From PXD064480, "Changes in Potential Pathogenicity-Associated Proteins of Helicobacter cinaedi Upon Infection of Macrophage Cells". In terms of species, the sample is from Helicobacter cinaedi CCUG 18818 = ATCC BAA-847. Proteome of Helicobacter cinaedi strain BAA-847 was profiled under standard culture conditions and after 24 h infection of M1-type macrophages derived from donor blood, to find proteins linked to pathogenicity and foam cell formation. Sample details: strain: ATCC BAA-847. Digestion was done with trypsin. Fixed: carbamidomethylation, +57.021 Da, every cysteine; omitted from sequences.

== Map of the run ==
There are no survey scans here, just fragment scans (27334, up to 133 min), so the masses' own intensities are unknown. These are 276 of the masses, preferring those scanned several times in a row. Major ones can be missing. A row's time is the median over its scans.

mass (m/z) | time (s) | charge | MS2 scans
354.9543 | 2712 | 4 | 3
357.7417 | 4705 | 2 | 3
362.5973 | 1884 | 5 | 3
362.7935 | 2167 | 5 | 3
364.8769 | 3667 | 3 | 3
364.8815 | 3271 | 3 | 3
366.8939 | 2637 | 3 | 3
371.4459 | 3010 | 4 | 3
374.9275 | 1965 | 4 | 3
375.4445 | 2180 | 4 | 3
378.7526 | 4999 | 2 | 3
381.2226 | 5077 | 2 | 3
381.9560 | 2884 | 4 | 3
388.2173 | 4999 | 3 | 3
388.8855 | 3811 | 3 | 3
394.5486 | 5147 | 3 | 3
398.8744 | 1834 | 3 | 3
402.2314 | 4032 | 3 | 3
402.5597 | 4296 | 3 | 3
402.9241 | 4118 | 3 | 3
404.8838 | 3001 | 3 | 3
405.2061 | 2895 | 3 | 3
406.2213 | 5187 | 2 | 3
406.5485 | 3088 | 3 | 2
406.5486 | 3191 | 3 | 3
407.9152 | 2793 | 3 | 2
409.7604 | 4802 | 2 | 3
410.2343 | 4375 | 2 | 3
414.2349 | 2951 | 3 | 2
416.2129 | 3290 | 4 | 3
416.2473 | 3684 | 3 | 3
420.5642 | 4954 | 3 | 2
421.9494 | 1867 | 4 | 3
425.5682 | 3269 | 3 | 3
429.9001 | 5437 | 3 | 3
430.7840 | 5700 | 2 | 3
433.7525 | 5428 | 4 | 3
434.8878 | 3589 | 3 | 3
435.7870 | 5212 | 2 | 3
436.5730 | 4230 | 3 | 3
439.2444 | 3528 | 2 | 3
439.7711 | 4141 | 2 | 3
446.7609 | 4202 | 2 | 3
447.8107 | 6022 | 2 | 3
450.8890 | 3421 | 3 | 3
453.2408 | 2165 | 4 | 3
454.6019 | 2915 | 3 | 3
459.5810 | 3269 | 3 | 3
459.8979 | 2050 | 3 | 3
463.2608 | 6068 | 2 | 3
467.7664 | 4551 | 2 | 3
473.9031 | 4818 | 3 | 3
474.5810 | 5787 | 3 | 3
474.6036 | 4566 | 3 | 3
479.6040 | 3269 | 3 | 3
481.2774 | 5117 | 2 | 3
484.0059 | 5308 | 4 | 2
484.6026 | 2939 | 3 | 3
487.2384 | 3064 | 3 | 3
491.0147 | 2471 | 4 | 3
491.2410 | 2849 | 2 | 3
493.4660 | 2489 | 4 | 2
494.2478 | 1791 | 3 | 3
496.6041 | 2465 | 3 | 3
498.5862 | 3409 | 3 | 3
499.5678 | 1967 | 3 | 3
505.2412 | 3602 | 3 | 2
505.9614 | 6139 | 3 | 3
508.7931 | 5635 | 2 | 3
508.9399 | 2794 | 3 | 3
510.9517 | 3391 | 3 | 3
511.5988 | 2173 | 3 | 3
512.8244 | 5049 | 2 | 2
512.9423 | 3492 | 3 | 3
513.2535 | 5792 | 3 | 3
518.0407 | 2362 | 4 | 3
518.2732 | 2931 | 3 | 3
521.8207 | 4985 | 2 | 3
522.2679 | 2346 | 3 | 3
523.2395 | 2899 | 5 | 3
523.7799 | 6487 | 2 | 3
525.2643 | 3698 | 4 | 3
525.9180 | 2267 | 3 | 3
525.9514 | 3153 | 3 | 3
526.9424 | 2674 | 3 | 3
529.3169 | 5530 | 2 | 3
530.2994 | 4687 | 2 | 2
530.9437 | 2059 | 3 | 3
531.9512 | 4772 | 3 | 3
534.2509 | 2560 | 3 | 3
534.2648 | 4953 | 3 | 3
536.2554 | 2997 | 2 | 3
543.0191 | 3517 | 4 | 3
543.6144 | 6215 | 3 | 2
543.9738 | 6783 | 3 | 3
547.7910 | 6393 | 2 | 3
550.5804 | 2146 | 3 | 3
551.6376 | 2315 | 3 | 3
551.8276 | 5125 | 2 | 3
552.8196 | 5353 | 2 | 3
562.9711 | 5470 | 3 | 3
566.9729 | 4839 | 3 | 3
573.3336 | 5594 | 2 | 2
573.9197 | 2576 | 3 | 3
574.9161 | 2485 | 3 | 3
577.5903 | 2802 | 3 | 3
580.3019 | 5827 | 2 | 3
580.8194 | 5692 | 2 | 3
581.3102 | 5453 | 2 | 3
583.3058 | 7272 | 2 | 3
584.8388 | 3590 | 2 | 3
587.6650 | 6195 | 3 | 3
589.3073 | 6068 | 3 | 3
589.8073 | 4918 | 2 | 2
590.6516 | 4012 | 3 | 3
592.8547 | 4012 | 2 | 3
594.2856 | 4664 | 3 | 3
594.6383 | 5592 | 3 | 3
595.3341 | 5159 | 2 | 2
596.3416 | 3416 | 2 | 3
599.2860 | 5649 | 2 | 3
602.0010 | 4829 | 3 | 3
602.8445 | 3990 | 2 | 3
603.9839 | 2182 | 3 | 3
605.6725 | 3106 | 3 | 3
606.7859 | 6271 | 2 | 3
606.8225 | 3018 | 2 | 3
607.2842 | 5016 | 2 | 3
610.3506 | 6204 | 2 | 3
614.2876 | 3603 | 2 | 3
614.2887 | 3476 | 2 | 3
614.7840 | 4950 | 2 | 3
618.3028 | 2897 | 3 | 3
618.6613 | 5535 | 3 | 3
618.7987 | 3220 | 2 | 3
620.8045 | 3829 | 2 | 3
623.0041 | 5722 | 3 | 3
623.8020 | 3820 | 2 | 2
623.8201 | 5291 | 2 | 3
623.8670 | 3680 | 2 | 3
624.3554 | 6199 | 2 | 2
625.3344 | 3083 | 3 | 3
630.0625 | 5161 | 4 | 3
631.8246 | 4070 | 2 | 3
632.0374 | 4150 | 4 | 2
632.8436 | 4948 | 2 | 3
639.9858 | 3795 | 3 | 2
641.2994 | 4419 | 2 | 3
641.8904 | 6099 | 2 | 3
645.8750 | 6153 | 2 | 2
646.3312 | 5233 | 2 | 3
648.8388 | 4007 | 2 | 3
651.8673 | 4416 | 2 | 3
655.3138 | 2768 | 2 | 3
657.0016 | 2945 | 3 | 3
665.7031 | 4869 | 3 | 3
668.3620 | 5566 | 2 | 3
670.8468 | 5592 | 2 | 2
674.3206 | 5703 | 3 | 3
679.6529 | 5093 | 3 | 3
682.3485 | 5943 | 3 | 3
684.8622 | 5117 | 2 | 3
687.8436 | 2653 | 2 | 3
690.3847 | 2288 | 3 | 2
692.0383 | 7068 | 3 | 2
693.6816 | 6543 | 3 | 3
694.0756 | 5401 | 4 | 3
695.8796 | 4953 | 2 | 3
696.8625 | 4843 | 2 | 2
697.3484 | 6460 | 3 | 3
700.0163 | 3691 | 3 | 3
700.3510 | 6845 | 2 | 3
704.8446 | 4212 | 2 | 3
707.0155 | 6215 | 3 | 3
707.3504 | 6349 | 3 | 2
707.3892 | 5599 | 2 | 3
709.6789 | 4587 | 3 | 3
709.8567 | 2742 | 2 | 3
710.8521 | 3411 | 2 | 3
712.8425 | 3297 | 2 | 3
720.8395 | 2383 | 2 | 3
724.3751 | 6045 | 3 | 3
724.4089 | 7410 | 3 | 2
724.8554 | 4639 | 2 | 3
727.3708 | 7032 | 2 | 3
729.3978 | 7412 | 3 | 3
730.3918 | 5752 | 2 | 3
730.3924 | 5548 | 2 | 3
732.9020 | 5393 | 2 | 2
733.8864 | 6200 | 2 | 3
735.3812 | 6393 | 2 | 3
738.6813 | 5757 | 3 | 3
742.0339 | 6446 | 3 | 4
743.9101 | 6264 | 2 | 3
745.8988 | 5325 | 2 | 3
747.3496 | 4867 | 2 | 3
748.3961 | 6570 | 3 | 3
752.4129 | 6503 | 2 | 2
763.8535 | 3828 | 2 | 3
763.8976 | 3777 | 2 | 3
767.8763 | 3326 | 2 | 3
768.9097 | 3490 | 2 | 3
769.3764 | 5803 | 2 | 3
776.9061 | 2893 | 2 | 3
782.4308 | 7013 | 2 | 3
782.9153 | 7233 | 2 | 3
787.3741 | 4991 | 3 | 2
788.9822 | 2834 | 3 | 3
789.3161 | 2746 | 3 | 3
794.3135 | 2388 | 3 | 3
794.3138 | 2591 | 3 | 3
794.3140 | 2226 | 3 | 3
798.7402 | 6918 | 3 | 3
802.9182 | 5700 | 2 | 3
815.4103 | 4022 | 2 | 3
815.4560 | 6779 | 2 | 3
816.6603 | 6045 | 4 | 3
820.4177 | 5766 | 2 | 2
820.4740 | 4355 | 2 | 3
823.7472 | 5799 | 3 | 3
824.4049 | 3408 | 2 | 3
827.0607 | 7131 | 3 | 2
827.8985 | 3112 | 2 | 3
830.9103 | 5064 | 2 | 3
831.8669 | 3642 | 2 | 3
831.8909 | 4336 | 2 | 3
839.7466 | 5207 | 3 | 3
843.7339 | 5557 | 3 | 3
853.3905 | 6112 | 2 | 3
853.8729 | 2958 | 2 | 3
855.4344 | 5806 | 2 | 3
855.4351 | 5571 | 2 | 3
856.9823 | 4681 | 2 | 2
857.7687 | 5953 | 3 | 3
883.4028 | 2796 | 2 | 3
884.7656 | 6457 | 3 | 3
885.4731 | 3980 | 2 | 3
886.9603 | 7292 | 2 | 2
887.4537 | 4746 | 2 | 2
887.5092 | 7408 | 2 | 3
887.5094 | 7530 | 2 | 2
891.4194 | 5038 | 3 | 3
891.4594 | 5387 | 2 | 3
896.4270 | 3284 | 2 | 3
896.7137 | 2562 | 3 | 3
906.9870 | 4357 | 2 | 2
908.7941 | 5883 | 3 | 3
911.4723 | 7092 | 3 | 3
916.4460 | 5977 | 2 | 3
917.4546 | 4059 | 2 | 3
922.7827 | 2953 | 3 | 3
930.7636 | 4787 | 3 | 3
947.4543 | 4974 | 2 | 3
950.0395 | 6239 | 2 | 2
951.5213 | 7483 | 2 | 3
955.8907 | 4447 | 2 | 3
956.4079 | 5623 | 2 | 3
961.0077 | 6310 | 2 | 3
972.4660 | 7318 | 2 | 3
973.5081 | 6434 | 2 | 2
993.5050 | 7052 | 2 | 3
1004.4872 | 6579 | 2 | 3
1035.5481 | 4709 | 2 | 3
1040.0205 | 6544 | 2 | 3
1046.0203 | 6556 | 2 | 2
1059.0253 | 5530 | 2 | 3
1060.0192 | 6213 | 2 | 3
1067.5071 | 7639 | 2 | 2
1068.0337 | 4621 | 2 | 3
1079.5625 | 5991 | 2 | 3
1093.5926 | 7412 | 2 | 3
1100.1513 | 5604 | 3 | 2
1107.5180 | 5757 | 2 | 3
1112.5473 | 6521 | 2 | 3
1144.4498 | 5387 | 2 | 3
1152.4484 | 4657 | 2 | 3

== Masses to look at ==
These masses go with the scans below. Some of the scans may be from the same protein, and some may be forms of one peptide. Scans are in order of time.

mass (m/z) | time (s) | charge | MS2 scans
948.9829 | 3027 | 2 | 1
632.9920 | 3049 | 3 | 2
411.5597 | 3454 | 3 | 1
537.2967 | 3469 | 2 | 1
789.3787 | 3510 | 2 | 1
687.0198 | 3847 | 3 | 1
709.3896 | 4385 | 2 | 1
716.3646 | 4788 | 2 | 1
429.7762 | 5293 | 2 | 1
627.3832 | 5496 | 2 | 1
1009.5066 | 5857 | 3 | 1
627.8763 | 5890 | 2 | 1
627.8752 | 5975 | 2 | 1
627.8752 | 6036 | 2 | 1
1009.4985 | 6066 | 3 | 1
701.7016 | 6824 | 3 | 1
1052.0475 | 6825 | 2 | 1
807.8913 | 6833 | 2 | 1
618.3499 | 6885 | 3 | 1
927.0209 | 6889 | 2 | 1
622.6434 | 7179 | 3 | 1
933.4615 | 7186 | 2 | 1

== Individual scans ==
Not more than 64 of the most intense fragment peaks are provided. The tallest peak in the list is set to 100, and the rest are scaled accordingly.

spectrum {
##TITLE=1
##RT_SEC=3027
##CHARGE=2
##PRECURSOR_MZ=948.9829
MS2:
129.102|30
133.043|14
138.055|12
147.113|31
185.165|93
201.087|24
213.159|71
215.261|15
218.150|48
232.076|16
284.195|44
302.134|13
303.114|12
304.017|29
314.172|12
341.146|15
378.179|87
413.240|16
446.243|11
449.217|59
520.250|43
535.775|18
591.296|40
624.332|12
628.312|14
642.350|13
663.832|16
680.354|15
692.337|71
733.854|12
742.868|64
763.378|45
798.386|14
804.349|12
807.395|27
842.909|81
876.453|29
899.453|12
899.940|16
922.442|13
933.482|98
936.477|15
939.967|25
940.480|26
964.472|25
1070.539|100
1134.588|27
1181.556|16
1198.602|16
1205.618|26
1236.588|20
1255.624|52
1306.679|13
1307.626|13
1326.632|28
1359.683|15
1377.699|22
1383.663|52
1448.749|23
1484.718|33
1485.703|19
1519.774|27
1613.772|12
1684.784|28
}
Proposed peptide: VIAETGAGQHGLATAAACAK
Conf.: secure
Other candidates: n/a
What each peak is: y1-H2O = 129.102 | imm C(cam) = 133.043 | y1 = 147.113 | a2 = 185.165 | int. AE = 201.087 | b2 = 213.159 | y2 = 218.150 | int. AC = 232.076 | b3 = 284.195 | int. AET = 302.134 | int. AAC = 303.114 | int. IAE = 314.172 | y3 = 378.179 | b4 = 413.240 | y4 = 449.217 | y5 = 520.250 | y11++ = 535.775 | y6 = 591.296 | b7-H2O = 624.332 | y13++ = 628.312 | b7 = 642.350 | y14++ = 663.832 | b15-H2O++ = 680.354 | y7 = 692.337 | y16-H2O++ = 733.854 | y16++ = 742.868 | y8 = 763.378 | y17-H2O++ = 798.386 | y17++ = 807.395 | y18++ = 842.909 | y9 = 876.453 | y19++ = 899.453 | y10 = 933.482 | precursor-H2O++ = 939.967 | precursor-NH3++ = 940.480 | b10 = 964.472 | y11 = 1070.539 | b12 = 1134.588 | y12-NH3 = 1181.556 | y12 = 1198.602 | b13 = 1205.618 | y13 = 1255.624 | b14 = 1306.679 | b15-H2O = 1359.683 | b15 = 1377.699 | y15 = 1383.663 | b16 = 1448.749 | y16 = 1484.718 | b17 = 1519.774 | y17 = 1613.772 | y18 = 1684.784

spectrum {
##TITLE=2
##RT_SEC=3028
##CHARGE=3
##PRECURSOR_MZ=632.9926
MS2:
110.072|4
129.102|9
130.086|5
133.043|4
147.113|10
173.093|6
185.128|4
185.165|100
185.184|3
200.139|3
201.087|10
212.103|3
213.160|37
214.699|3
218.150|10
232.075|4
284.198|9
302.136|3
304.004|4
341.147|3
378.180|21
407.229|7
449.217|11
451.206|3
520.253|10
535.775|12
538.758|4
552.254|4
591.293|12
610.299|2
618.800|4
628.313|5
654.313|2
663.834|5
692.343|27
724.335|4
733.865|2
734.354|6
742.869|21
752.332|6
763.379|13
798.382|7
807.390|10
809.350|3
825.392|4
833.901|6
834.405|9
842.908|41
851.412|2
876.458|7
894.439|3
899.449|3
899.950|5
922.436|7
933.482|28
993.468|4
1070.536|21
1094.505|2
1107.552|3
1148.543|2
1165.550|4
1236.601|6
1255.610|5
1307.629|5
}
Same neutral mass as scan 1, at another charge and at about the same time. The peaks in common include that scan's y11++, y13, y13++, y14++, y16++, y17++, y18++ and y19++.
Proposed peptide: VIAETGAGQHGLATAAACAK
Conf.: secure
Other candidates: n/a
What each peak is: imm H = 110.072 | y1-H2O = 129.102 | y1-NH3 = 130.086 | imm C(cam) = 133.043 | y1 = 147.113 | int. AT = 173.093 | int. IA = 185.128 | a2 = 185.165 | y2-H2O = 200.139 | int. AE = 201.087 | b2 = 213.160 | y2 = 218.150 | int. AC = 232.075 | b3 = 284.198 | int. AET = 302.136 | y3 = 378.180 | y4 = 449.217 | y5 = 520.253 | y11++ = 535.775 | y6 = 591.293 | y13++ = 628.313 | y14++ = 663.834 | y7 = 692.343 | y16-H2O++ = 733.865 | y16-NH3++ = 734.354 | y16++ = 742.869 | y8 = 763.379 | y17-H2O++ = 798.382 | y17++ = 807.390 | y18-H2O++ = 833.901 | y18-H2O++ iso1 = 834.405 | y18++ = 842.908 | y9 = 876.458 | y19++ = 899.449 | y19++ iso1 = 899.950 | y10 = 933.482 | y11 = 1070.536 | y13 = 1255.610

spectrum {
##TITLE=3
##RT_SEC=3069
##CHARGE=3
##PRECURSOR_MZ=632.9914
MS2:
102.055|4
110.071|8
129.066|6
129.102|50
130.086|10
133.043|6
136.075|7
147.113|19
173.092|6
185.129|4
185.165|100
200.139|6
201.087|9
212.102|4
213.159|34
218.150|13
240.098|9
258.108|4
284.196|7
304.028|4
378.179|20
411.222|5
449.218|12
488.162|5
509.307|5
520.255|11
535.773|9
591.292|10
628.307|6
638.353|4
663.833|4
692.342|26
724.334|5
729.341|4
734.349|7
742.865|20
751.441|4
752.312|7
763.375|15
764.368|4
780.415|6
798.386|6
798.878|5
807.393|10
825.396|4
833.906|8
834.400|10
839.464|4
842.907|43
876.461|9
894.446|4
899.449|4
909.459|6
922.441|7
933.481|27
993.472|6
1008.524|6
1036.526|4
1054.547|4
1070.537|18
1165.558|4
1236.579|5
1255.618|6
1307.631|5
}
Same neutral mass as scan 1, in a different charge state. Recurring here: that scan's y11++, y13, y13++, y14++, y16++, y17++, y18++ and y19++.
Proposed peptide: VIAETGAGQHGLATAAACAK
Conf.: secure
Other candidates: n/a
What each peak is: imm E = 102.055 | imm H = 110.071 | int. GA = 129.066 | y1-H2O = 129.102 | y1-NH3 = 130.086 | imm C(cam) = 133.043 | y1 = 147.113 | int. AT = 173.092 | int. IA = 185.129 | a2 = 185.165 | y2-H2O = 200.139 | int. AE = 201.087 | b2 = 213.159 | y2 = 218.150 | b3 = 284.196 | y3 = 378.179 | y4 = 449.218 | y5 = 520.255 | y11++ = 535.773 | y6 = 591.292 | y13++ = 628.307 | y14++ = 663.833 | y7 = 692.342 | y16-NH3++ = 734.349 | y16++ = 742.865 | y8 = 763.375 | y17-H2O++ = 798.386 | y17-NH3++ = 798.878 | y17++ = 807.393 | y18-H2O++ = 833.906 | y18-NH3++ = 834.400 | y18++ = 842.907 | y9 = 876.461 | y19++ = 899.449 | y10 = 933.481 | y11 = 1070.537 | y13 = 1255.618

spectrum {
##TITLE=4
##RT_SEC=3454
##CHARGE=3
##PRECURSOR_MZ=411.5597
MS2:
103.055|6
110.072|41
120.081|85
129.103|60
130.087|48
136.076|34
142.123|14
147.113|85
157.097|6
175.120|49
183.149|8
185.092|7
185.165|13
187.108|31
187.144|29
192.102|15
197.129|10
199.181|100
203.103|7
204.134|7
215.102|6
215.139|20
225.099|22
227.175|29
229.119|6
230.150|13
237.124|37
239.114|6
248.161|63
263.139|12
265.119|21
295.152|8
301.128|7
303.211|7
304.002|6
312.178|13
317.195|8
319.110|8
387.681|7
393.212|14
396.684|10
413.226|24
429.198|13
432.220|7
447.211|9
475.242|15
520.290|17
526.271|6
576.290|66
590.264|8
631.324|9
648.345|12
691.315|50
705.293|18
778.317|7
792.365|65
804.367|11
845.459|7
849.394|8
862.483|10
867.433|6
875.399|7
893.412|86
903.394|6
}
Proposed peptide: ILITTDYTHR
Conf.: secure
Other candidates: n/a
What each peak is: imm H = 110.072 | imm Y = 136.076 | y1 = 175.120 | int. TT-H2O = 185.092 | int. IT-CO = 187.144 | int. IT-H2O = 197.129 | a2 = 199.181 | int. TT = 203.103 | int. IT = 215.139 | b2 = 227.175 | int. YT-CO = 237.124 | int. TH = 239.114 | int. YT = 265.119 | y2-NH3 = 295.152 | y2 = 312.178 | y6-H2O++ = 387.681 | y6++ = 396.684 | y3 = 413.226 | y7++ = 447.211 | y4 = 576.290 | y5 = 691.315 | y6 = 792.365 | y7-H2O = 875.399 | y7 = 893.412

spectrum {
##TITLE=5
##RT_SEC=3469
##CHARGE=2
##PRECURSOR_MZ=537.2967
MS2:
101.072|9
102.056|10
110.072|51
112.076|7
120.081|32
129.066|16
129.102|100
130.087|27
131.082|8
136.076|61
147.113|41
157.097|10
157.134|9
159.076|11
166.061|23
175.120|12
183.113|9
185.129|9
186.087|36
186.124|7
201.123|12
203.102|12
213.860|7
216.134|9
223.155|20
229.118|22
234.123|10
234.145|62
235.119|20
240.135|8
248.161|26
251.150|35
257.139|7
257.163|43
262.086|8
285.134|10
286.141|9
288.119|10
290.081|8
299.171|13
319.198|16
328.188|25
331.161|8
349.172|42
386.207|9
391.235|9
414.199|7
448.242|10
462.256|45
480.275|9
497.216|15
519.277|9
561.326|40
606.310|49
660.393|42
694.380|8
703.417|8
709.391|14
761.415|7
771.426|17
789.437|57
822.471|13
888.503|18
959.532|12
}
Proposed peptide: AGGVEVVIDSK
Conf.: secure
Other candidates: n/a
What each peak is: a2 = 101.072 | imm E = 102.056 | b2 = 129.066 | y1-H2O = 129.102 | y1-NH3 = 130.087 | y1 = 147.113 | b3 = 186.087 | y2-H2O = 216.134 | y2 = 234.145 | int. GVE = 286.141 | int. VEV = 328.188 | y3-H2O = 331.161 | y3 = 349.172 | a5 = 386.207 | b5 = 414.199 | y4 = 462.256 | y5 = 561.326 | y6 = 660.393 | y7-H2O = 771.426 | y7 = 789.437 | y8 = 888.503
Looks chimeric with: GSTPHFDYVSAEATK/3 at m/z 537.26, with y2 = 248.161 | y3 = 319.198 | y4 = 448.242 | y5 = 519.277 | y6 = 606.310

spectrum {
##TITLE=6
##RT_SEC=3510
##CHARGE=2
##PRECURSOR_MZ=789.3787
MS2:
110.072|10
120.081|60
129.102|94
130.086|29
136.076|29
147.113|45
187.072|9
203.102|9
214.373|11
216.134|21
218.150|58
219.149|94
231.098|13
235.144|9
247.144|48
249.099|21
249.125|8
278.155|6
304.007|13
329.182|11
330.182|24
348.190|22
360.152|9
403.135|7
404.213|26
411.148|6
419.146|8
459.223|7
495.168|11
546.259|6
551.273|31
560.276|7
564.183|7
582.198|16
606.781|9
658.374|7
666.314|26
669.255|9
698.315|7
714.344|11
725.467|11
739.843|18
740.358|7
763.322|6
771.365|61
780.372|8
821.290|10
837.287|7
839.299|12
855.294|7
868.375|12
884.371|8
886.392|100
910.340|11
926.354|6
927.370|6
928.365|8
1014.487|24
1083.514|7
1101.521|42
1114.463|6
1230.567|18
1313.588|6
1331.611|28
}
Proposed peptide: VFTESKN(+0.98)GYFGEAK
Conf.: secure
Other candidates: n/a
What each peak is: imm F = 120.081 | y1-H2O = 129.102 | y1-NH3 = 130.086 | imm Y = 136.076 | y1 = 147.113 | int. GE = 187.072 | int. TE-CO = 203.102 | int. SK = 216.134 | y2 = 218.150 | a2 = 219.149 | int. TE = 231.098 | b2 = 247.144 | int. FT = 249.125 | y3-H2O = 329.182 | b3-H2O = 330.182 | b3 = 348.190 | y4 = 404.213 | b4-H2O = 459.223 | b5-H2O = 546.259 | y11-H2O++ = 606.781 | y12++ = 666.314 | y6 = 714.344 | y13++ = 739.843 | y7 = 771.365 | precursor-H2O++ = 780.372 | y8-H2O = 868.375 | y8 = 886.392 | y9 = 1014.487 | y10-H2O = 1083.514 | y10 = 1101.521 | y11 = 1230.567 | y12 = 1331.611

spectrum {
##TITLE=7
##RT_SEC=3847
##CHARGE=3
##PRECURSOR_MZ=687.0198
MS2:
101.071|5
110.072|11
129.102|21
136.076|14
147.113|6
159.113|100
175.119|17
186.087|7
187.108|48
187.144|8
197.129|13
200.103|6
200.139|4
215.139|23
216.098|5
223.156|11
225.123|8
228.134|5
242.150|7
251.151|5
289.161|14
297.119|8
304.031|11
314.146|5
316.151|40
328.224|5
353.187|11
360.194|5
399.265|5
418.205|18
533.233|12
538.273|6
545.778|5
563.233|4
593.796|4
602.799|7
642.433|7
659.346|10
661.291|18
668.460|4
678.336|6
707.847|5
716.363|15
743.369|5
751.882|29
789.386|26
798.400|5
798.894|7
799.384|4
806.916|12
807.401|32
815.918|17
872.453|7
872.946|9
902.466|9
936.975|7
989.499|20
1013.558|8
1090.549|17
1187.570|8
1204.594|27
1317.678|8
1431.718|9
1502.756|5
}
Proposed peptide: SVEIQANLNTSIKQDENR
Conf.: secure
Other candidates: n/a
What each peak is: imm Q = 101.071 | a2 = 159.113 | y1 = 175.119 | int. AN = 186.087 | b2 = 187.108 | int. QA = 200.103 | int. NL-CO = 200.139 | int. NT = 216.098 | int. NL = 228.134 | int. IQ = 242.150 | y2 = 289.161 | int. QAN = 314.146 | b3 = 316.151 | y3 = 418.205 | y4 = 533.233 | y9++ = 545.778 | y10-H2O++ = 593.796 | y10++ = 602.799 | y11++ = 659.346 | y5 = 661.291 | y12-NH3++ = 707.847 | y12++ = 716.363 | y13-NH3++ = 743.369 | y13++ = 751.882 | y6 = 789.386 | y14-NH3++ = 807.401 | y14++ = 815.918 | y15++ = 872.453 | y7 = 902.466 | y16++ = 936.975 | y8 = 989.499 | y9 = 1090.549 | y10-NH3 = 1187.570 | y10 = 1204.594 | y11 = 1317.678 | y12 = 1431.718 | y13 = 1502.756

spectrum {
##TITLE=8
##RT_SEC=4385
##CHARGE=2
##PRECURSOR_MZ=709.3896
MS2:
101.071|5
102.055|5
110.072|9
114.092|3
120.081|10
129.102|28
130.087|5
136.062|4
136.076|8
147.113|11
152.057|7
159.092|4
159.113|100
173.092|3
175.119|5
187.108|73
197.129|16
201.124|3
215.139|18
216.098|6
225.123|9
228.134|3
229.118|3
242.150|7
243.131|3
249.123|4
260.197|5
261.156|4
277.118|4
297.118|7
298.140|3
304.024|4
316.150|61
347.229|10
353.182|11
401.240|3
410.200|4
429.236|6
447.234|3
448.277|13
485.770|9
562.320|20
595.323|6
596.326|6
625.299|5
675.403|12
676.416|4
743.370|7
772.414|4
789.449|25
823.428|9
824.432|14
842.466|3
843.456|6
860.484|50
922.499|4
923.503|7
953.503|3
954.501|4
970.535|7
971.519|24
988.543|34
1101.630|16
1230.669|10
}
Proposed peptide: SVEIQANLNTSIK as its M+1 isotope
Conf.: secure
Other candidates: n/a
What each peak is: imm Q = 101.071 | imm E = 102.055 | y1-H2O = 129.102 | y1-NH3 = 130.087 | y1 = 147.113 | a2 = 159.113 | b2 = 187.108 | int. SI = 201.124 | int. NT = 216.098 | int. NL = 228.134 | int. VE = 229.118 | int. IQ = 242.150 | y2 = 260.197 | b3-H2O = 298.140 | b3 = 316.150 | y3 = 347.229 | a4 = 401.240 | b4 = 429.236 | y4 = 448.277 | y9-H2O++ = 485.770 | y5 = 562.320 | y6 = 675.403 | y7-NH3 = 772.414 | y7 = 789.449 | y8-H2O = 842.466 | y8-NH3 = 843.456 | y8 = 860.484 | y9-H2O = 970.535 | y9-NH3 = 971.519 | y9 = 988.543 | y10 = 1101.630 | y11 = 1230.669

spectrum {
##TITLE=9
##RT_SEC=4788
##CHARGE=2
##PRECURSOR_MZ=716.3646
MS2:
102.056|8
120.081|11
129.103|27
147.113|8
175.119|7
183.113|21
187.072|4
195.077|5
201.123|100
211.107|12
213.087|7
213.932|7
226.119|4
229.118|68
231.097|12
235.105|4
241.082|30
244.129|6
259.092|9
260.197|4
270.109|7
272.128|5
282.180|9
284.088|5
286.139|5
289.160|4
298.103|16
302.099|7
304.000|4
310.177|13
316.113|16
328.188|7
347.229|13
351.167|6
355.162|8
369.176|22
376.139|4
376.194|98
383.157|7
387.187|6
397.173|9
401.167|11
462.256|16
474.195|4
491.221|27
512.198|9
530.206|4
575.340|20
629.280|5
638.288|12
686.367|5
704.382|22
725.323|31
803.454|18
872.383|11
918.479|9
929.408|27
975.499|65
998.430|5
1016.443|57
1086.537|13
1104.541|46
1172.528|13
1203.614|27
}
Proposed peptide: EVVEGDVELDSIK
Conf.: secure
Other candidates: n/a
What each peak is: a1 = 102.056 | y1-H2O = 129.103 | y1 = 147.113 | int. EG = 187.072 | a2 = 201.123 | b2-H2O = 211.107 | b2 = 229.118 | y2 = 260.197 | int. EGD-H2O = 284.088 | int. VEG = 286.139 | int. EGD = 302.099 | b3-H2O = 310.177 | b3 = 328.188 | y3 = 347.229 | int. VEGD = 401.167 | y4 = 462.256 | y5 = 575.340 | b6 = 629.280 | y6-H2O = 686.367 | y6 = 704.382 | y7 = 803.454 | y8 = 918.479 | y9 = 975.499 | y10-H2O = 1086.537 | y10 = 1104.541 | b11 = 1172.528 | y11 = 1203.614

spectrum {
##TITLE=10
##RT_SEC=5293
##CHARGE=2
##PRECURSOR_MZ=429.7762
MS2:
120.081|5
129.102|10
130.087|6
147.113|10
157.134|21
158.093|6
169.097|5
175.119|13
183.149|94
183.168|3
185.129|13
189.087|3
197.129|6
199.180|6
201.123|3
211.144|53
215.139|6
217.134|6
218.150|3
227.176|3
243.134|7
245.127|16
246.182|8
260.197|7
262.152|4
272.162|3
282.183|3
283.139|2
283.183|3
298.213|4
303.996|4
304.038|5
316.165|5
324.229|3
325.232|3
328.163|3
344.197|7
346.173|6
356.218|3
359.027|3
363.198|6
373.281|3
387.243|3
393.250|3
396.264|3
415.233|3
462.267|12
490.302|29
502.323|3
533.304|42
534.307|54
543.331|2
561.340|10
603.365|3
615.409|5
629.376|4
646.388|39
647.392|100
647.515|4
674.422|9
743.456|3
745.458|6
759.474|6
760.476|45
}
Proposed peptide: LAIAPFVK
Conf.: secure
Other candidates: n/a
What each peak is: imm F = 120.081 | y1-H2O = 129.102 | y1-NH3 = 130.087 | y1 = 147.113 | a2 = 157.134 | b2 = 185.129 | y2 = 246.182 | b3 = 298.213 | y3 = 393.250 | y4 = 490.302 | y5 = 561.340 | y6 = 674.422 | y7 = 745.458

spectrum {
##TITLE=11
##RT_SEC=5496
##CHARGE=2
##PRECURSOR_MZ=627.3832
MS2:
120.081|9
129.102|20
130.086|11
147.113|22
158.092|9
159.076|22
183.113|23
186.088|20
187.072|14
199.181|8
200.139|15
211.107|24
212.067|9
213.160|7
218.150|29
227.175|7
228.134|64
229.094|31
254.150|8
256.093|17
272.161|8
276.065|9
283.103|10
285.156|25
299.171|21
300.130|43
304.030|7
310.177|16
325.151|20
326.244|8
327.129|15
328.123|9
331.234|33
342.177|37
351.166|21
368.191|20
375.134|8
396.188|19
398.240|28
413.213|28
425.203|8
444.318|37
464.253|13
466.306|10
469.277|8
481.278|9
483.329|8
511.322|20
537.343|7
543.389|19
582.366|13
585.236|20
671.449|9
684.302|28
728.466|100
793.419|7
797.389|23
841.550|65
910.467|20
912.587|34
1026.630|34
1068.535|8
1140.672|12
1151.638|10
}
Proposed peptide: INNALGQVLLAK
Conf.: secure
Other candidates: n/a
What each peak is: y1-H2O = 129.102 | y1-NH3 = 130.086 | y1 = 147.113 | int. NA-CO = 158.092 | int. NA = 186.088 | int. LL-CO = 199.181 | a2 = 200.139 | b2-NH3 = 211.107 | int. VL = 213.160 | y2 = 218.150 | int. LL = 227.175 | b2 = 228.134 | int. NN = 229.094 | int. GQV = 285.156 | int. NAL = 299.171 | int. NNA = 300.130 | b3-NH3 = 325.151 | int. VLL = 326.244 | y3 = 331.234 | b3 = 342.177 | b4-NH3 = 396.188 | int. LGQV = 398.240 | b4 = 413.213 | y4 = 444.318 | y5 = 543.389 | y6 = 671.449 | y7 = 728.466 | b8-NH3 = 793.419 | y8 = 841.550 | y9 = 912.587 | y10 = 1026.630 | y11 = 1140.672

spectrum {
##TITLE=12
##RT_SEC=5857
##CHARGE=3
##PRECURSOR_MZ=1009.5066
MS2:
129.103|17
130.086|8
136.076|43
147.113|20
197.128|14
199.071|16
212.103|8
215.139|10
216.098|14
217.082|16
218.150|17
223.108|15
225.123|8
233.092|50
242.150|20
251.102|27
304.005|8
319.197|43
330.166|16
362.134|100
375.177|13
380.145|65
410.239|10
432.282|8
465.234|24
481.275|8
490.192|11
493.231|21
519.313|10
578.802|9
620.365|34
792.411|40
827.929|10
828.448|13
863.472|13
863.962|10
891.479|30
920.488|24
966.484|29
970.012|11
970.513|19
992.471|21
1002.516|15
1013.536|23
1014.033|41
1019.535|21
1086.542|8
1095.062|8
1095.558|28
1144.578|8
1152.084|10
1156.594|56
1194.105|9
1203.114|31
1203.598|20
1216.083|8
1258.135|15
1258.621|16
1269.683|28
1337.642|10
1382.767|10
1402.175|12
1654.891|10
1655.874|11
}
Proposed peptide: YSEIQTNYSVNAGNTIIHQVGDTSITAK as its M+2 isotope
Conf.: secure
Other candidates: n/a
What each peak is: y1-H2O = 129.103 | y1-NH3 = 130.086 | imm Y = 136.076 | y1 = 147.113 | int. TI-H2O = 197.128 | int. SE-H2O = 199.071 | int. TI = 215.139 | int. TN = 216.098 | int. SE = 217.082 | y2 = 218.150 | a2 = 223.108 | b2-H2O = 233.092 | int. IQ = 242.150 | b2 = 251.102 | y3 = 319.197 | int. SEI = 330.166 | b3-H2O = 362.134 | b3 = 380.145 | y4 = 432.282 | a4 = 465.234 | b4 = 493.231 | y5 = 519.313 | y11++ = 578.802 | y6 = 620.365 | y8 = 792.411 | y17++ = 863.472 | y9 = 891.479 | y18++ = 920.488 | y19++ = 970.012 | y19++ iso1 = 970.513 | y10-NH3 = 1002.516 | y20++ = 1013.536 | y20++ iso1 = 1014.033 | y10 = 1019.535 | y21-NH3++ = 1086.542 | y21++ = 1095.062 | y21++ iso1 = 1095.558 | y22++ = 1152.084 | y11 = 1156.594 | y23-NH3++ = 1194.105 | y24-NH3++ = 1258.135 | y12 = 1269.683 | y13 = 1382.767 | y16 = 1654.891

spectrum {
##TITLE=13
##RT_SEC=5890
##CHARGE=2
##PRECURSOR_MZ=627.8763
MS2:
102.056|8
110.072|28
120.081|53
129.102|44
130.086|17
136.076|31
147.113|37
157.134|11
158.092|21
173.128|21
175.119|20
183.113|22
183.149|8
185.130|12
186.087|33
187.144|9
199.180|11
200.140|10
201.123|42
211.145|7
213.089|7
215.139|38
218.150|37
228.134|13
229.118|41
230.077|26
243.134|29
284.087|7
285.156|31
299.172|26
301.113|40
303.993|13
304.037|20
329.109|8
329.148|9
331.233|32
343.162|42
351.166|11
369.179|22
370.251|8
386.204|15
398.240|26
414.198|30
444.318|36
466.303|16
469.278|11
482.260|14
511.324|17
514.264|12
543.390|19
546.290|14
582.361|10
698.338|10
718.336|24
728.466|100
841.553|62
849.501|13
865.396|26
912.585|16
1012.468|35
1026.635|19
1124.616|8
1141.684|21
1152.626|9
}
Compared with scan 11, the neutral mass is about 0.99 Da heavier. The peaks in common include scan 11's y2, y3, y4, y5, y7, y8, y9 and y10. Moved by the same mass: that scan's b2 to 229.118, b3 to 343.162, b4 to 414.198.
Proposed peptide: IN(+0.98)NALGQVLLAK
Conf.: secure
Other candidates: n/a
What each peak is: y1-H2O = 129.102 | y1-NH3 = 130.086 | y1 = 147.113 | y2-H2O = 200.140 | a2 = 201.123 | y2 = 218.150 | b2 = 229.118 | int. GQV = 285.156 | int. NAL = 299.172 | int. N(+0.98)NA = 301.113 | y3 = 331.233 | b3 = 343.162 | a4 = 386.204 | int. LGQV = 398.240 | b4 = 414.198 | y4 = 444.318 | y5 = 543.390 | y7 = 728.466 | y8 = 841.553 | y9 = 912.585 | y10 = 1026.635

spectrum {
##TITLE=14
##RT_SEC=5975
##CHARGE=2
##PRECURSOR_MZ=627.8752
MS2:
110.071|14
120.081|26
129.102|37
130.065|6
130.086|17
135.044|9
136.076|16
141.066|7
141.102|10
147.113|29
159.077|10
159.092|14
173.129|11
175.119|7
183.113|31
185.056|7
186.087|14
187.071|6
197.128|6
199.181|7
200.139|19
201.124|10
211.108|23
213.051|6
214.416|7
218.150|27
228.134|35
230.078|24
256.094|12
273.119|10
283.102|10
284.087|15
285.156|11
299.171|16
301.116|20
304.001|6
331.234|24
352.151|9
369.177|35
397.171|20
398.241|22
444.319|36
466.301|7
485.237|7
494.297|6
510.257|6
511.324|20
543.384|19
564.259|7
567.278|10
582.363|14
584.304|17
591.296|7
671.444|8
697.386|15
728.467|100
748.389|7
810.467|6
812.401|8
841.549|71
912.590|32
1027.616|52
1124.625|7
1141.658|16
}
The same precursor as scan 13. A modification may sit on another residue here, which would move the fragments between the two sites. The peaks in common include scan 13's y1, y2, y3, y4, y5, y7, y8 and y9.
Proposed peptide: INN(+0.98)ALGQVLLAK
Conf.: secure
Other candidates: n/a
What each peak is: y1-H2O = 129.102 | y1-NH3 = 130.086 | y1 = 147.113 | int. N(+0.98)A-CO = 159.077 | int. GQ = 186.087 | int. N(+0.98)A = 187.071 | a2 = 200.139 | y2-NH3 = 201.124 | b2-NH3 = 211.108 | y2 = 218.150 | b2 = 228.134 | int. NN(+0.98) = 230.078 | int. GQV = 285.156 | int. LGQ = 299.171 | int. NN(+0.98)A = 301.116 | y3 = 331.234 | b4-NH3 = 397.171 | int. LGQV = 398.241 | y4 = 444.319 | b5-NH3 = 510.257 | y5 = 543.384 | b6-NH3 = 567.278 | b6 = 584.304 | y6 = 671.444 | y7 = 728.467 | y8 = 841.549 | y9 = 912.590 | y10 = 1027.616 | y11-NH3 = 1124.625 | y11 = 1141.658

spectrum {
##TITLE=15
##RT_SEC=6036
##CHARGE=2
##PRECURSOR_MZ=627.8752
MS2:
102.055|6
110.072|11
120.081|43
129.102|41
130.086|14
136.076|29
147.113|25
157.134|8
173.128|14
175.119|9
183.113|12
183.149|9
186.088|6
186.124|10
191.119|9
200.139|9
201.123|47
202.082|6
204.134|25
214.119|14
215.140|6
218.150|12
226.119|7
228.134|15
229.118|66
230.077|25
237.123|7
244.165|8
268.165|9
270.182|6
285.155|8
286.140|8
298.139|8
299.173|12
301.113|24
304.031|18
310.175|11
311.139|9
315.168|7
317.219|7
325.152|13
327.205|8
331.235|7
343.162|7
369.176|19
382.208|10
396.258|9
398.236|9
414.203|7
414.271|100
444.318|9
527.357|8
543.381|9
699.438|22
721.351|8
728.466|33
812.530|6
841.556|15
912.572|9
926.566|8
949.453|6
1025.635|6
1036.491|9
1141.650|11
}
The same precursor as scan 14. A modification may sit on another residue here, which would move the fragments between the two sites. The peaks in common include scan 14's y2, y3, y4, y5, y7, y8, y9 and y11.
Proposed peptide: IN(+0.98)NALGQVLLAK
Conf.: probable
Other candidates: INN(+0.98)ALGQVLLAK (outside chance)
Positional isomers that this scan does not fully resolve.
What each peak is for the leading candidate: y1-H2O = 129.102 | y1-NH3 = 130.086 | y1 = 147.113 | y2-H2O = 200.139 | a2 = 201.123 | y2 = 218.150 | b2 = 229.118 | int. GQV = 285.155 | int. NAL = 299.173 | int. N(+0.98)NA = 301.113 | a3 = 315.168 | b3-H2O = 325.152 | y3 = 331.235 | b3 = 343.162 | int. LGQV = 398.236 | b4 = 414.203 | y4 = 444.318 | y5 = 543.381 | y7 = 728.466 | y8 = 841.556 | y9 = 912.572 | y11 = 1141.650

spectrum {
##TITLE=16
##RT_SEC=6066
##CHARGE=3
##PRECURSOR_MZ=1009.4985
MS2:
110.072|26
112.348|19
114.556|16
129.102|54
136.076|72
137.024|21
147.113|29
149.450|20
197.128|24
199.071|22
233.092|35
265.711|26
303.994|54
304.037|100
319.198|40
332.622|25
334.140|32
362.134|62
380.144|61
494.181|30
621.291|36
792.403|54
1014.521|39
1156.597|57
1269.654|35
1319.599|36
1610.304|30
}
Proposed peptide: YSEIQTNYSVN(+0.98)AGNTIIHQVGDTSITAK as its M+1 isotope
Conf.: outside chance
Other candidates: YSEIQTNYSVNAGN(+0.98)TIIHQVGDTSITAK as its M+1 isotope (outside chance); YSEIQTN(+0.98)YSVNAGNTIIHQVGDTSITAK as its M+1 isotope (outside chance)
What each peak is for the leading candidate: imm H = 110.072 | y1-H2O = 129.102 | imm Y = 136.076 | y1 = 147.113 | b2-H2O = 233.092 | y3 = 319.198 | b3-H2O = 362.134 | b3 = 380.144 | b5 = 621.291 | y8 = 792.403 | y11 = 1156.597

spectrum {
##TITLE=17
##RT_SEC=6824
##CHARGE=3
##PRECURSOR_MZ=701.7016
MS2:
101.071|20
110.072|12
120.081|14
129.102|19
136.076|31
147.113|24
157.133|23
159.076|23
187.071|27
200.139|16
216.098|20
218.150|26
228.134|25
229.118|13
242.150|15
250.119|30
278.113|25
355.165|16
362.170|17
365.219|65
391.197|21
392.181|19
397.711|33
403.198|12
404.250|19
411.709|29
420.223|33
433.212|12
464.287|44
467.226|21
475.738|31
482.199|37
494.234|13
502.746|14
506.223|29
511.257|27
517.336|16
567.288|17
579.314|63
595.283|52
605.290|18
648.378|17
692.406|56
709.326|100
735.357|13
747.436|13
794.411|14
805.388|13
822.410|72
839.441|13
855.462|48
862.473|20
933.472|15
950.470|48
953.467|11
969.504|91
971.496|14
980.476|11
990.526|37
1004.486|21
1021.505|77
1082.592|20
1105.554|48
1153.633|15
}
Proposed peptide: SQEHINLQAINYIDVFAK
Conf.: secure
Other candidates: n/a
What each peak is: imm Q = 101.071 | imm H = 110.072 | imm F = 120.081 | y1-H2O = 129.102 | imm Y = 136.076 | y1 = 147.113 | y2-H2O = 200.139 | b2 = 216.098 | y2 = 218.150 | int. IN = 228.134 | int. ID = 229.118 | int. LQ = 242.150 | int. NY-CO = 250.119 | int. NY = 278.113 | b6++ = 355.165 | int. DVF = 362.170 | y3 = 365.219 | int. INY = 391.197 | int. YID = 392.181 | b7-NH3++ = 403.198 | b7++ = 411.709 | y4 = 464.287 | b8-NH3++ = 467.226 | b8++ = 475.738 | b4 = 482.199 | int. EHIN = 494.234 | b9-NH3++ = 502.746 | int. NYID = 506.223 | b9++ = 511.257 | a5 = 567.288 | y5 = 579.314 | b5 = 595.283 | b6 = 709.326 | a7 = 794.411 | b7-NH3 = 805.388 | b7 = 822.410 | y7 = 855.462 | b8 = 950.470 | y8 = 969.504 | b9-NH3 = 1004.486 | b9 = 1021.505 | y9 = 1082.592 | y10 = 1153.633

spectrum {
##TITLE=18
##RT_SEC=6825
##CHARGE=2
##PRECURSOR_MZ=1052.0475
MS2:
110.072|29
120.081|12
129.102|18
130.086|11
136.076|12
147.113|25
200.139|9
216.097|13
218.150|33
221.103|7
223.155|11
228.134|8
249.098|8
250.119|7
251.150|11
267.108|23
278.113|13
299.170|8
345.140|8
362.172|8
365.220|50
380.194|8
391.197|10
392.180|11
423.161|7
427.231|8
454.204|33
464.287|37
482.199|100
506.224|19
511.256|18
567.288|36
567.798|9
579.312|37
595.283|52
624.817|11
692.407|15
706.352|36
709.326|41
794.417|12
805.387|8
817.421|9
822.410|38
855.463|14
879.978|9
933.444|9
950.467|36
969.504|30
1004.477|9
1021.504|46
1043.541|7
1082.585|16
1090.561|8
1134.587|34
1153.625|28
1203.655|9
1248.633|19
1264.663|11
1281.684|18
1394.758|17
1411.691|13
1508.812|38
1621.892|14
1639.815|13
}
The same neutral mass as scan 17, at another charge and at about the same time. The peaks in common include scan 17's y2, y3, y4, y5, y7, y8, y9 and y10.
Proposed peptide: SQEHINLQAINYIDVFAK
Conf.: secure
Other candidates: n/a
What each peak is: imm H = 110.072 | imm F = 120.081 | y1-H2O = 129.102 | y1-NH3 = 130.086 | imm Y = 136.076 | y1 = 147.113 | y2-H2O = 200.139 | b2 = 216.097 | y2 = 218.150 | int. HI-CO = 223.155 | int. IN = 228.134 | int. EH-H2O = 249.098 | int. NY-CO = 250.119 | int. HI = 251.150 | int. EH = 267.108 | int. NY = 278.113 | int. AIN = 299.170 | b3 = 345.140 | int. DVF = 362.172 | y3 = 365.220 | int. EHI = 380.194 | int. INY = 391.197 | int. YID = 392.180 | int. NLQA = 427.231 | a4 = 454.204 | y4 = 464.287 | b4 = 482.199 | int. NYID = 506.224 | b9++ = 511.256 | a5 = 567.288 | b10++ = 567.798 | y5 = 579.312 | b5 = 595.283 | b11++ = 624.817 | b12++ = 706.352 | b6 = 709.326 | a7 = 794.417 | b7-NH3 = 805.387 | b7 = 822.410 | y7 = 855.463 | y15++ = 879.978 | b8-NH3 = 933.444 | b8 = 950.467 | y8 = 969.504 | b9-NH3 = 1004.477 | b9 = 1021.504 | precursor-NH3++ = 1043.541 | y9 = 1082.585 | b10 = 1134.587 | y10 = 1153.625 | b11 = 1248.633 | y11-NH3 = 1264.663 | y11 = 1281.684 | y12 = 1394.758 | b12 = 1411.691 | y13 = 1508.812 | y14 = 1621.892 | b14 = 1639.815

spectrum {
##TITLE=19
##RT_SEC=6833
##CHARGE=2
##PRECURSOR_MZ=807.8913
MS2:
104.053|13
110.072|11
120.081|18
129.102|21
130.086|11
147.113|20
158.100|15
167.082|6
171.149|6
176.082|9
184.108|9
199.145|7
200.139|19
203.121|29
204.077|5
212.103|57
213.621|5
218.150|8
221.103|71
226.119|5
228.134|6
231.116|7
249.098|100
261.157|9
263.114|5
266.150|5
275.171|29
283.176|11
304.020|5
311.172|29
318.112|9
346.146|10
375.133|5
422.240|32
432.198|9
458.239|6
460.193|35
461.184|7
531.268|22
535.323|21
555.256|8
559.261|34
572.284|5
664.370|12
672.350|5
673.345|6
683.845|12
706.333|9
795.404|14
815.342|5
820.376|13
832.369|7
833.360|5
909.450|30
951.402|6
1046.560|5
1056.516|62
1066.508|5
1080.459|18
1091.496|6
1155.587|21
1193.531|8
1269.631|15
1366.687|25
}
Proposed peptide: (-17.03)-QHPNVFNMELFGAK
Conf.: secure
Other candidates: n/a
What each peak is: imm M = 104.053 | imm H = 110.072 | imm F = 120.081 | y1-H2O = 129.102 | y1-NH3 = 130.086 | y1 = 147.113 | int. PN-CO = 184.108 | y2-H2O = 200.139 | int. PN = 212.103 | y2 = 218.150 | a2 = 221.103 | b2 = 249.098 | y3 = 275.171 | int. PNV = 311.172 | int. NME = 375.133 | y4 = 422.240 | a4 = 432.198 | int. PNVF = 458.239 | b4 = 460.193 | a5 = 531.268 | y5 = 535.323 | b5 = 559.261 | int. PNVFN = 572.284 | y6 = 664.370 | y12++ = 683.845 | b6 = 706.333 | y7 = 795.404 | b7 = 820.376 | y8 = 909.450 | y9 = 1056.516 | b9 = 1080.459 | y10 = 1155.587 | b10 = 1193.531 | y11 = 1269.631 | y12 = 1366.687

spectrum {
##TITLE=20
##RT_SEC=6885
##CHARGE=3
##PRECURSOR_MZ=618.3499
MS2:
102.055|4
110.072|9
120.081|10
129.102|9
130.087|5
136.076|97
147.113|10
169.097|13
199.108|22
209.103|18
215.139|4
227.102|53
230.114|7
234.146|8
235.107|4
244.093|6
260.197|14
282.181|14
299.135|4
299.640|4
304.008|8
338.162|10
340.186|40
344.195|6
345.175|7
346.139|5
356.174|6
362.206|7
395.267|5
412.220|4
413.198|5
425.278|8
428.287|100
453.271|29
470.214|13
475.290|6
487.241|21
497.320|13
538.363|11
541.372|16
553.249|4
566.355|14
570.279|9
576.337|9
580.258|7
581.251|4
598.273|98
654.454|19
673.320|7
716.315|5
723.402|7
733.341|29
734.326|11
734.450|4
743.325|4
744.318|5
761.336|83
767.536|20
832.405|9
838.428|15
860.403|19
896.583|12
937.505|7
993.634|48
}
Proposed peptide: HAFGGQYVPEILLPALK
Conf.: secure
Other candidates: n/a
What each peak is: imm E = 102.055 | imm H = 110.072 | imm F = 120.081 | y1-H2O = 129.102 | y1-NH3 = 130.087 | imm Y = 136.076 | y1 = 147.113 | int. PA = 169.097 | int. PE-CO = 199.108 | b2 = 209.103 | int. PE = 227.102 | y2 = 260.197 | int. LPA = 282.181 | b6++ = 299.640 | b3-H2O = 338.162 | int. PEI = 340.186 | b3 = 356.174 | int. LLPA = 395.267 | y4 = 428.287 | int. PEIL = 453.271 | b5 = 470.214 | y9++ = 497.320 | y5 = 541.372 | int. PEILL = 566.355 | a6 = 570.279 | b6-H2O = 580.258 | b6-NH3 = 581.251 | b6 = 598.273 | y6 = 654.454 | a7 = 733.341 | b7-H2O = 743.325 | b7 = 761.336 | y7 = 767.536 | a8 = 832.405 | b8 = 860.403 | y8 = 896.583 | y9 = 993.634

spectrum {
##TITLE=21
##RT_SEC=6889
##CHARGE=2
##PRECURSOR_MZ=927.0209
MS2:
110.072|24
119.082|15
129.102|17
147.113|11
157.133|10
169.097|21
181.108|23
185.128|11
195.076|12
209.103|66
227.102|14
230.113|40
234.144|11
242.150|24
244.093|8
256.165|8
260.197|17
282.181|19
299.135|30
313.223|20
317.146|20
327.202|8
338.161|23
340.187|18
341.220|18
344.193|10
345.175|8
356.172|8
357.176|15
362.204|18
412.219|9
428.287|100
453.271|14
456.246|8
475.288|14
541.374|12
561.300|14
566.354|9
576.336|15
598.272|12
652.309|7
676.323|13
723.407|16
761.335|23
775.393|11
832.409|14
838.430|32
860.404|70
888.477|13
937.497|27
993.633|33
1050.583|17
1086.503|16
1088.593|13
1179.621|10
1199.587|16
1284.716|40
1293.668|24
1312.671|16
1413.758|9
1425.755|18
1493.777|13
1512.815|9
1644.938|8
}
Same neutral mass as scan 20, at another charge and at about the same time. The peaks in common include that scan's b6, b7, b8, y1, y2, y4, y5 and y9.
Proposed peptide: HAFGGQYVPEILLPALK
Conf.: secure
Other candidates: n/a
What each peak is: imm H = 110.072 | y1-H2O = 129.102 | y1 = 147.113 | int. AL-CO = 157.133 | int. PA = 169.097 | a2 = 181.108 | int. AL = 185.128 | b2 = 209.103 | int. PE = 227.102 | y2 = 260.197 | int. LPA = 282.181 | y3-H2O = 313.223 | b3-H2O = 338.161 | int. PEI = 340.187 | b3 = 356.172 | y4 = 428.287 | int. PEIL = 453.271 | y5 = 541.374 | int. PEILL = 566.354 | b6 = 598.272 | b7 = 761.335 | a8 = 832.409 | b8 = 860.404 | y9 = 993.633 | b10 = 1086.503 | b11 = 1199.587 | b12 = 1312.671 | b13 = 1425.755 | y15 = 1644.938

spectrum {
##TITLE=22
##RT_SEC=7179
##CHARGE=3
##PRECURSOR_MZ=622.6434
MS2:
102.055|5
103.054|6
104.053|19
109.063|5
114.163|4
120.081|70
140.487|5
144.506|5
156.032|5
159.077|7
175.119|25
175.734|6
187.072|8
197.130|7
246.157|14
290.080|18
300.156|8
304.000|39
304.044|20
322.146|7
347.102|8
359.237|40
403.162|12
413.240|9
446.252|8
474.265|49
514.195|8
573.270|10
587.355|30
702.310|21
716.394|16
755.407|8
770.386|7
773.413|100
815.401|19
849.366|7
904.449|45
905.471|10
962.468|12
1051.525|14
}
Proposed peptide: LGLECEIFMGEIDIAR
Conf.: secure
Other candidates: n/a
What each peak is: imm E = 102.055 | imm M = 104.053 | imm F = 120.081 | int. GE-CO = 159.077 | y1 = 175.119 | int. GE = 187.072 | y2 = 246.157 | int. EC = 290.080 | int. GLE = 300.156 | y3 = 359.237 | int. LEC = 403.162 | b4 = 413.240 | y4 = 474.265 | b5 = 573.270 | y5 = 587.355 | b6 = 702.310 | y6 = 716.394 | y7-H2O = 755.407 | y7 = 773.413 | b7 = 815.401 | y8 = 904.449 | b8 = 962.468 | y9 = 1051.525

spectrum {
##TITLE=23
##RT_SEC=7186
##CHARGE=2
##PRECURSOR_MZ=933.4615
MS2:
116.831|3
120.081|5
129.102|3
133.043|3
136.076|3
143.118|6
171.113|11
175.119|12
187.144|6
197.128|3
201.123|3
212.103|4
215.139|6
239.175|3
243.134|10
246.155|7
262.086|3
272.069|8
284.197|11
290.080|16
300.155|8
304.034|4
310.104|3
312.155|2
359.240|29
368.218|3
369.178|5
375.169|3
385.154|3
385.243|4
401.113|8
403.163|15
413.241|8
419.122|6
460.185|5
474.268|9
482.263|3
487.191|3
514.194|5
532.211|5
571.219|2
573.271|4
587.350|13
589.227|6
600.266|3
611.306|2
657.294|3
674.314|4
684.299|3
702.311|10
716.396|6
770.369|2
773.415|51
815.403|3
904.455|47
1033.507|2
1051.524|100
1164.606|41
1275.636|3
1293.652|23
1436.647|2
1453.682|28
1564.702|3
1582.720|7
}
The same neutral mass as scan 22, in a different charge state and at about the same time. Recurring here: that scan's y2, y3, y4, y5, y6, y7, y8 and y9.
Proposed peptide: LGLECEIFMGEIDIAR
Conf.: secure
Other candidates: n/a
What each peak is: imm F = 120.081 | imm C(cam) = 133.043 | a2 = 143.118 | b2 = 171.113 | y1 = 175.119 | int. LE-CO = 215.139 | int. LE = 243.134 | y2 = 246.155 | int. EC-CO = 262.086 | int. EC-H2O = 272.069 | b3 = 284.197 | int. EC = 290.080 | int. GLE = 300.155 | y3 = 359.240 | int. LEC-H2O = 385.154 | a4 = 385.243 | int. ECE-H2O = 401.113 | int. LEC = 403.163 | b4 = 413.241 | int. ECE = 419.122 | int. GLEC = 460.185 | y4 = 474.268 | int. LECE = 532.211 | b5 = 573.271 | y5 = 587.350 | a6 = 674.314 | b6-H2O = 684.299 | b6 = 702.311 | y6 = 716.396 | y7 = 773.415 | b7 = 815.403 | y8 = 904.455 | y9-H2O = 1033.507 | y9 = 1051.524 | y10 = 1164.606 | y11-H2O = 1275.636 | y11 = 1293.652 | y12-NH3 = 1436.647 | y12 = 1453.682 | y13-H2O = 1564.702 | y13 = 1582.720

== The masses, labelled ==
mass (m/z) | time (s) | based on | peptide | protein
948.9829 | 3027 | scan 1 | VIAETGAGQHGLATAAACAK | trpB
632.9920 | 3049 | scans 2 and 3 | VIAETGAGQHGLATAAACAK | trpB
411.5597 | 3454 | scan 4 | ILITTDYTHR | DUF481 domain-containing protein (A0AAI8MLX0)
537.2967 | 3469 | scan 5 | AGGVEVVIDSK | Gp5/Type VI secretion system Vgr protein OB-fold domain-containing protein (A0AAI8QHD2)
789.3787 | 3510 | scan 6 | VFTESKN(+0.98)GYFGEAK | trpB
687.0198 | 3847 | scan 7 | SVEIQANLNTSIKQDENR | Gp5/Type VI secretion system Vgr protein OB-fold domain-containing protein (A0AAI8QHD2)
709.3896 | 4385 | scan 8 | SVEIQANLNTSIK as its M+1 isotope | Gp5/Type VI secretion system Vgr protein OB-fold domain-containing protein (A0AAI8QHD2)
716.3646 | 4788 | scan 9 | EVVEGDVELDSIK | Gp5/Type VI secretion system Vgr protein OB-fold domain-containing protein (A0AAI8QHD2)
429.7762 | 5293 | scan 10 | LAIAPFVK | DUF481 domain-containing protein (A0AAI8MLX0)
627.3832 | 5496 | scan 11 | INNALGQVLLAK | trpB
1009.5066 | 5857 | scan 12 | YSEIQTNYSVNAGNTIIHQVGDTSITAK as its M+2 isotope | Gp5/Type VI secretion system Vgr protein OB-fold domain-containing protein (A0AAI8QHD2)
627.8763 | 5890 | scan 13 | IN(+0.98)NALGQVLLAK | trpB
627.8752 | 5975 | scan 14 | INN(+0.98)ALGQVLLAK | trpB
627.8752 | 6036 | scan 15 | IN(+0.98)NALGQVLLAK (site uncertain) | trpB
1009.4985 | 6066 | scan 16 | YSEIQTNYSVN(+0.98)AGNTIIHQVGDTSITAK as its M+1 isotope (only a guess) | Gp5/Type VI secretion system Vgr protein OB-fold domain-containing protein (A0AAI8QHD2), if the peptide is right
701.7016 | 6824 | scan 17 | SQEHINLQAINYIDVFAK | Gp5/Type VI secretion system Vgr protein OB-fold domain-containing protein (A0AAI8QHD2)
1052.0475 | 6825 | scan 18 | SQEHINLQAINYIDVFAK | Gp5/Type VI secretion system Vgr protein OB-fold domain-containing protein (A0AAI8QHD2)
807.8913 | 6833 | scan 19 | (-17.03)-QHPNVFNMELFGAK | trpB
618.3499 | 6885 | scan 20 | HAFGGQYVPEILLPALK | trpB
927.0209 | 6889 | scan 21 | HAFGGQYVPEILLPALK | trpB
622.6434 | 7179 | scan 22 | LGLECEIFMGEIDIAR | trpB
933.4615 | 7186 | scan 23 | LGLECEIFMGEIDIAR | trpB

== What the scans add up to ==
- Scans 1, 2, 3, 6, 11, 13, 14, 15, 19, 20, 21, 22 and 23: 6 peptides of Tryptophan synthase beta chain (trpB, A0ABN0BAS4). These scans cover residues 4-17, 21-37, 99-110 and 117-166 of its 419 residues.
- Scans 4 and 10: 2 peptides of DUF481 domain-containing protein (HCBAA847_0703, A0AAI8MLX0). These scans cover residues 115-124 and 248-255 of its 295 residues.
- Scans 5, 7, 8, 9, 12, 17 and 18: 6 peptides of Gp5/Type VI secretion system Vgr protein OB-fold domain-containing protein (HCBAA847_1455, A0AAI8QHD2). These scans cover residues 850-867, 875-887, 893-910, 929-956 and 964-974 of its 986 residues. Scan 16 may belong here too.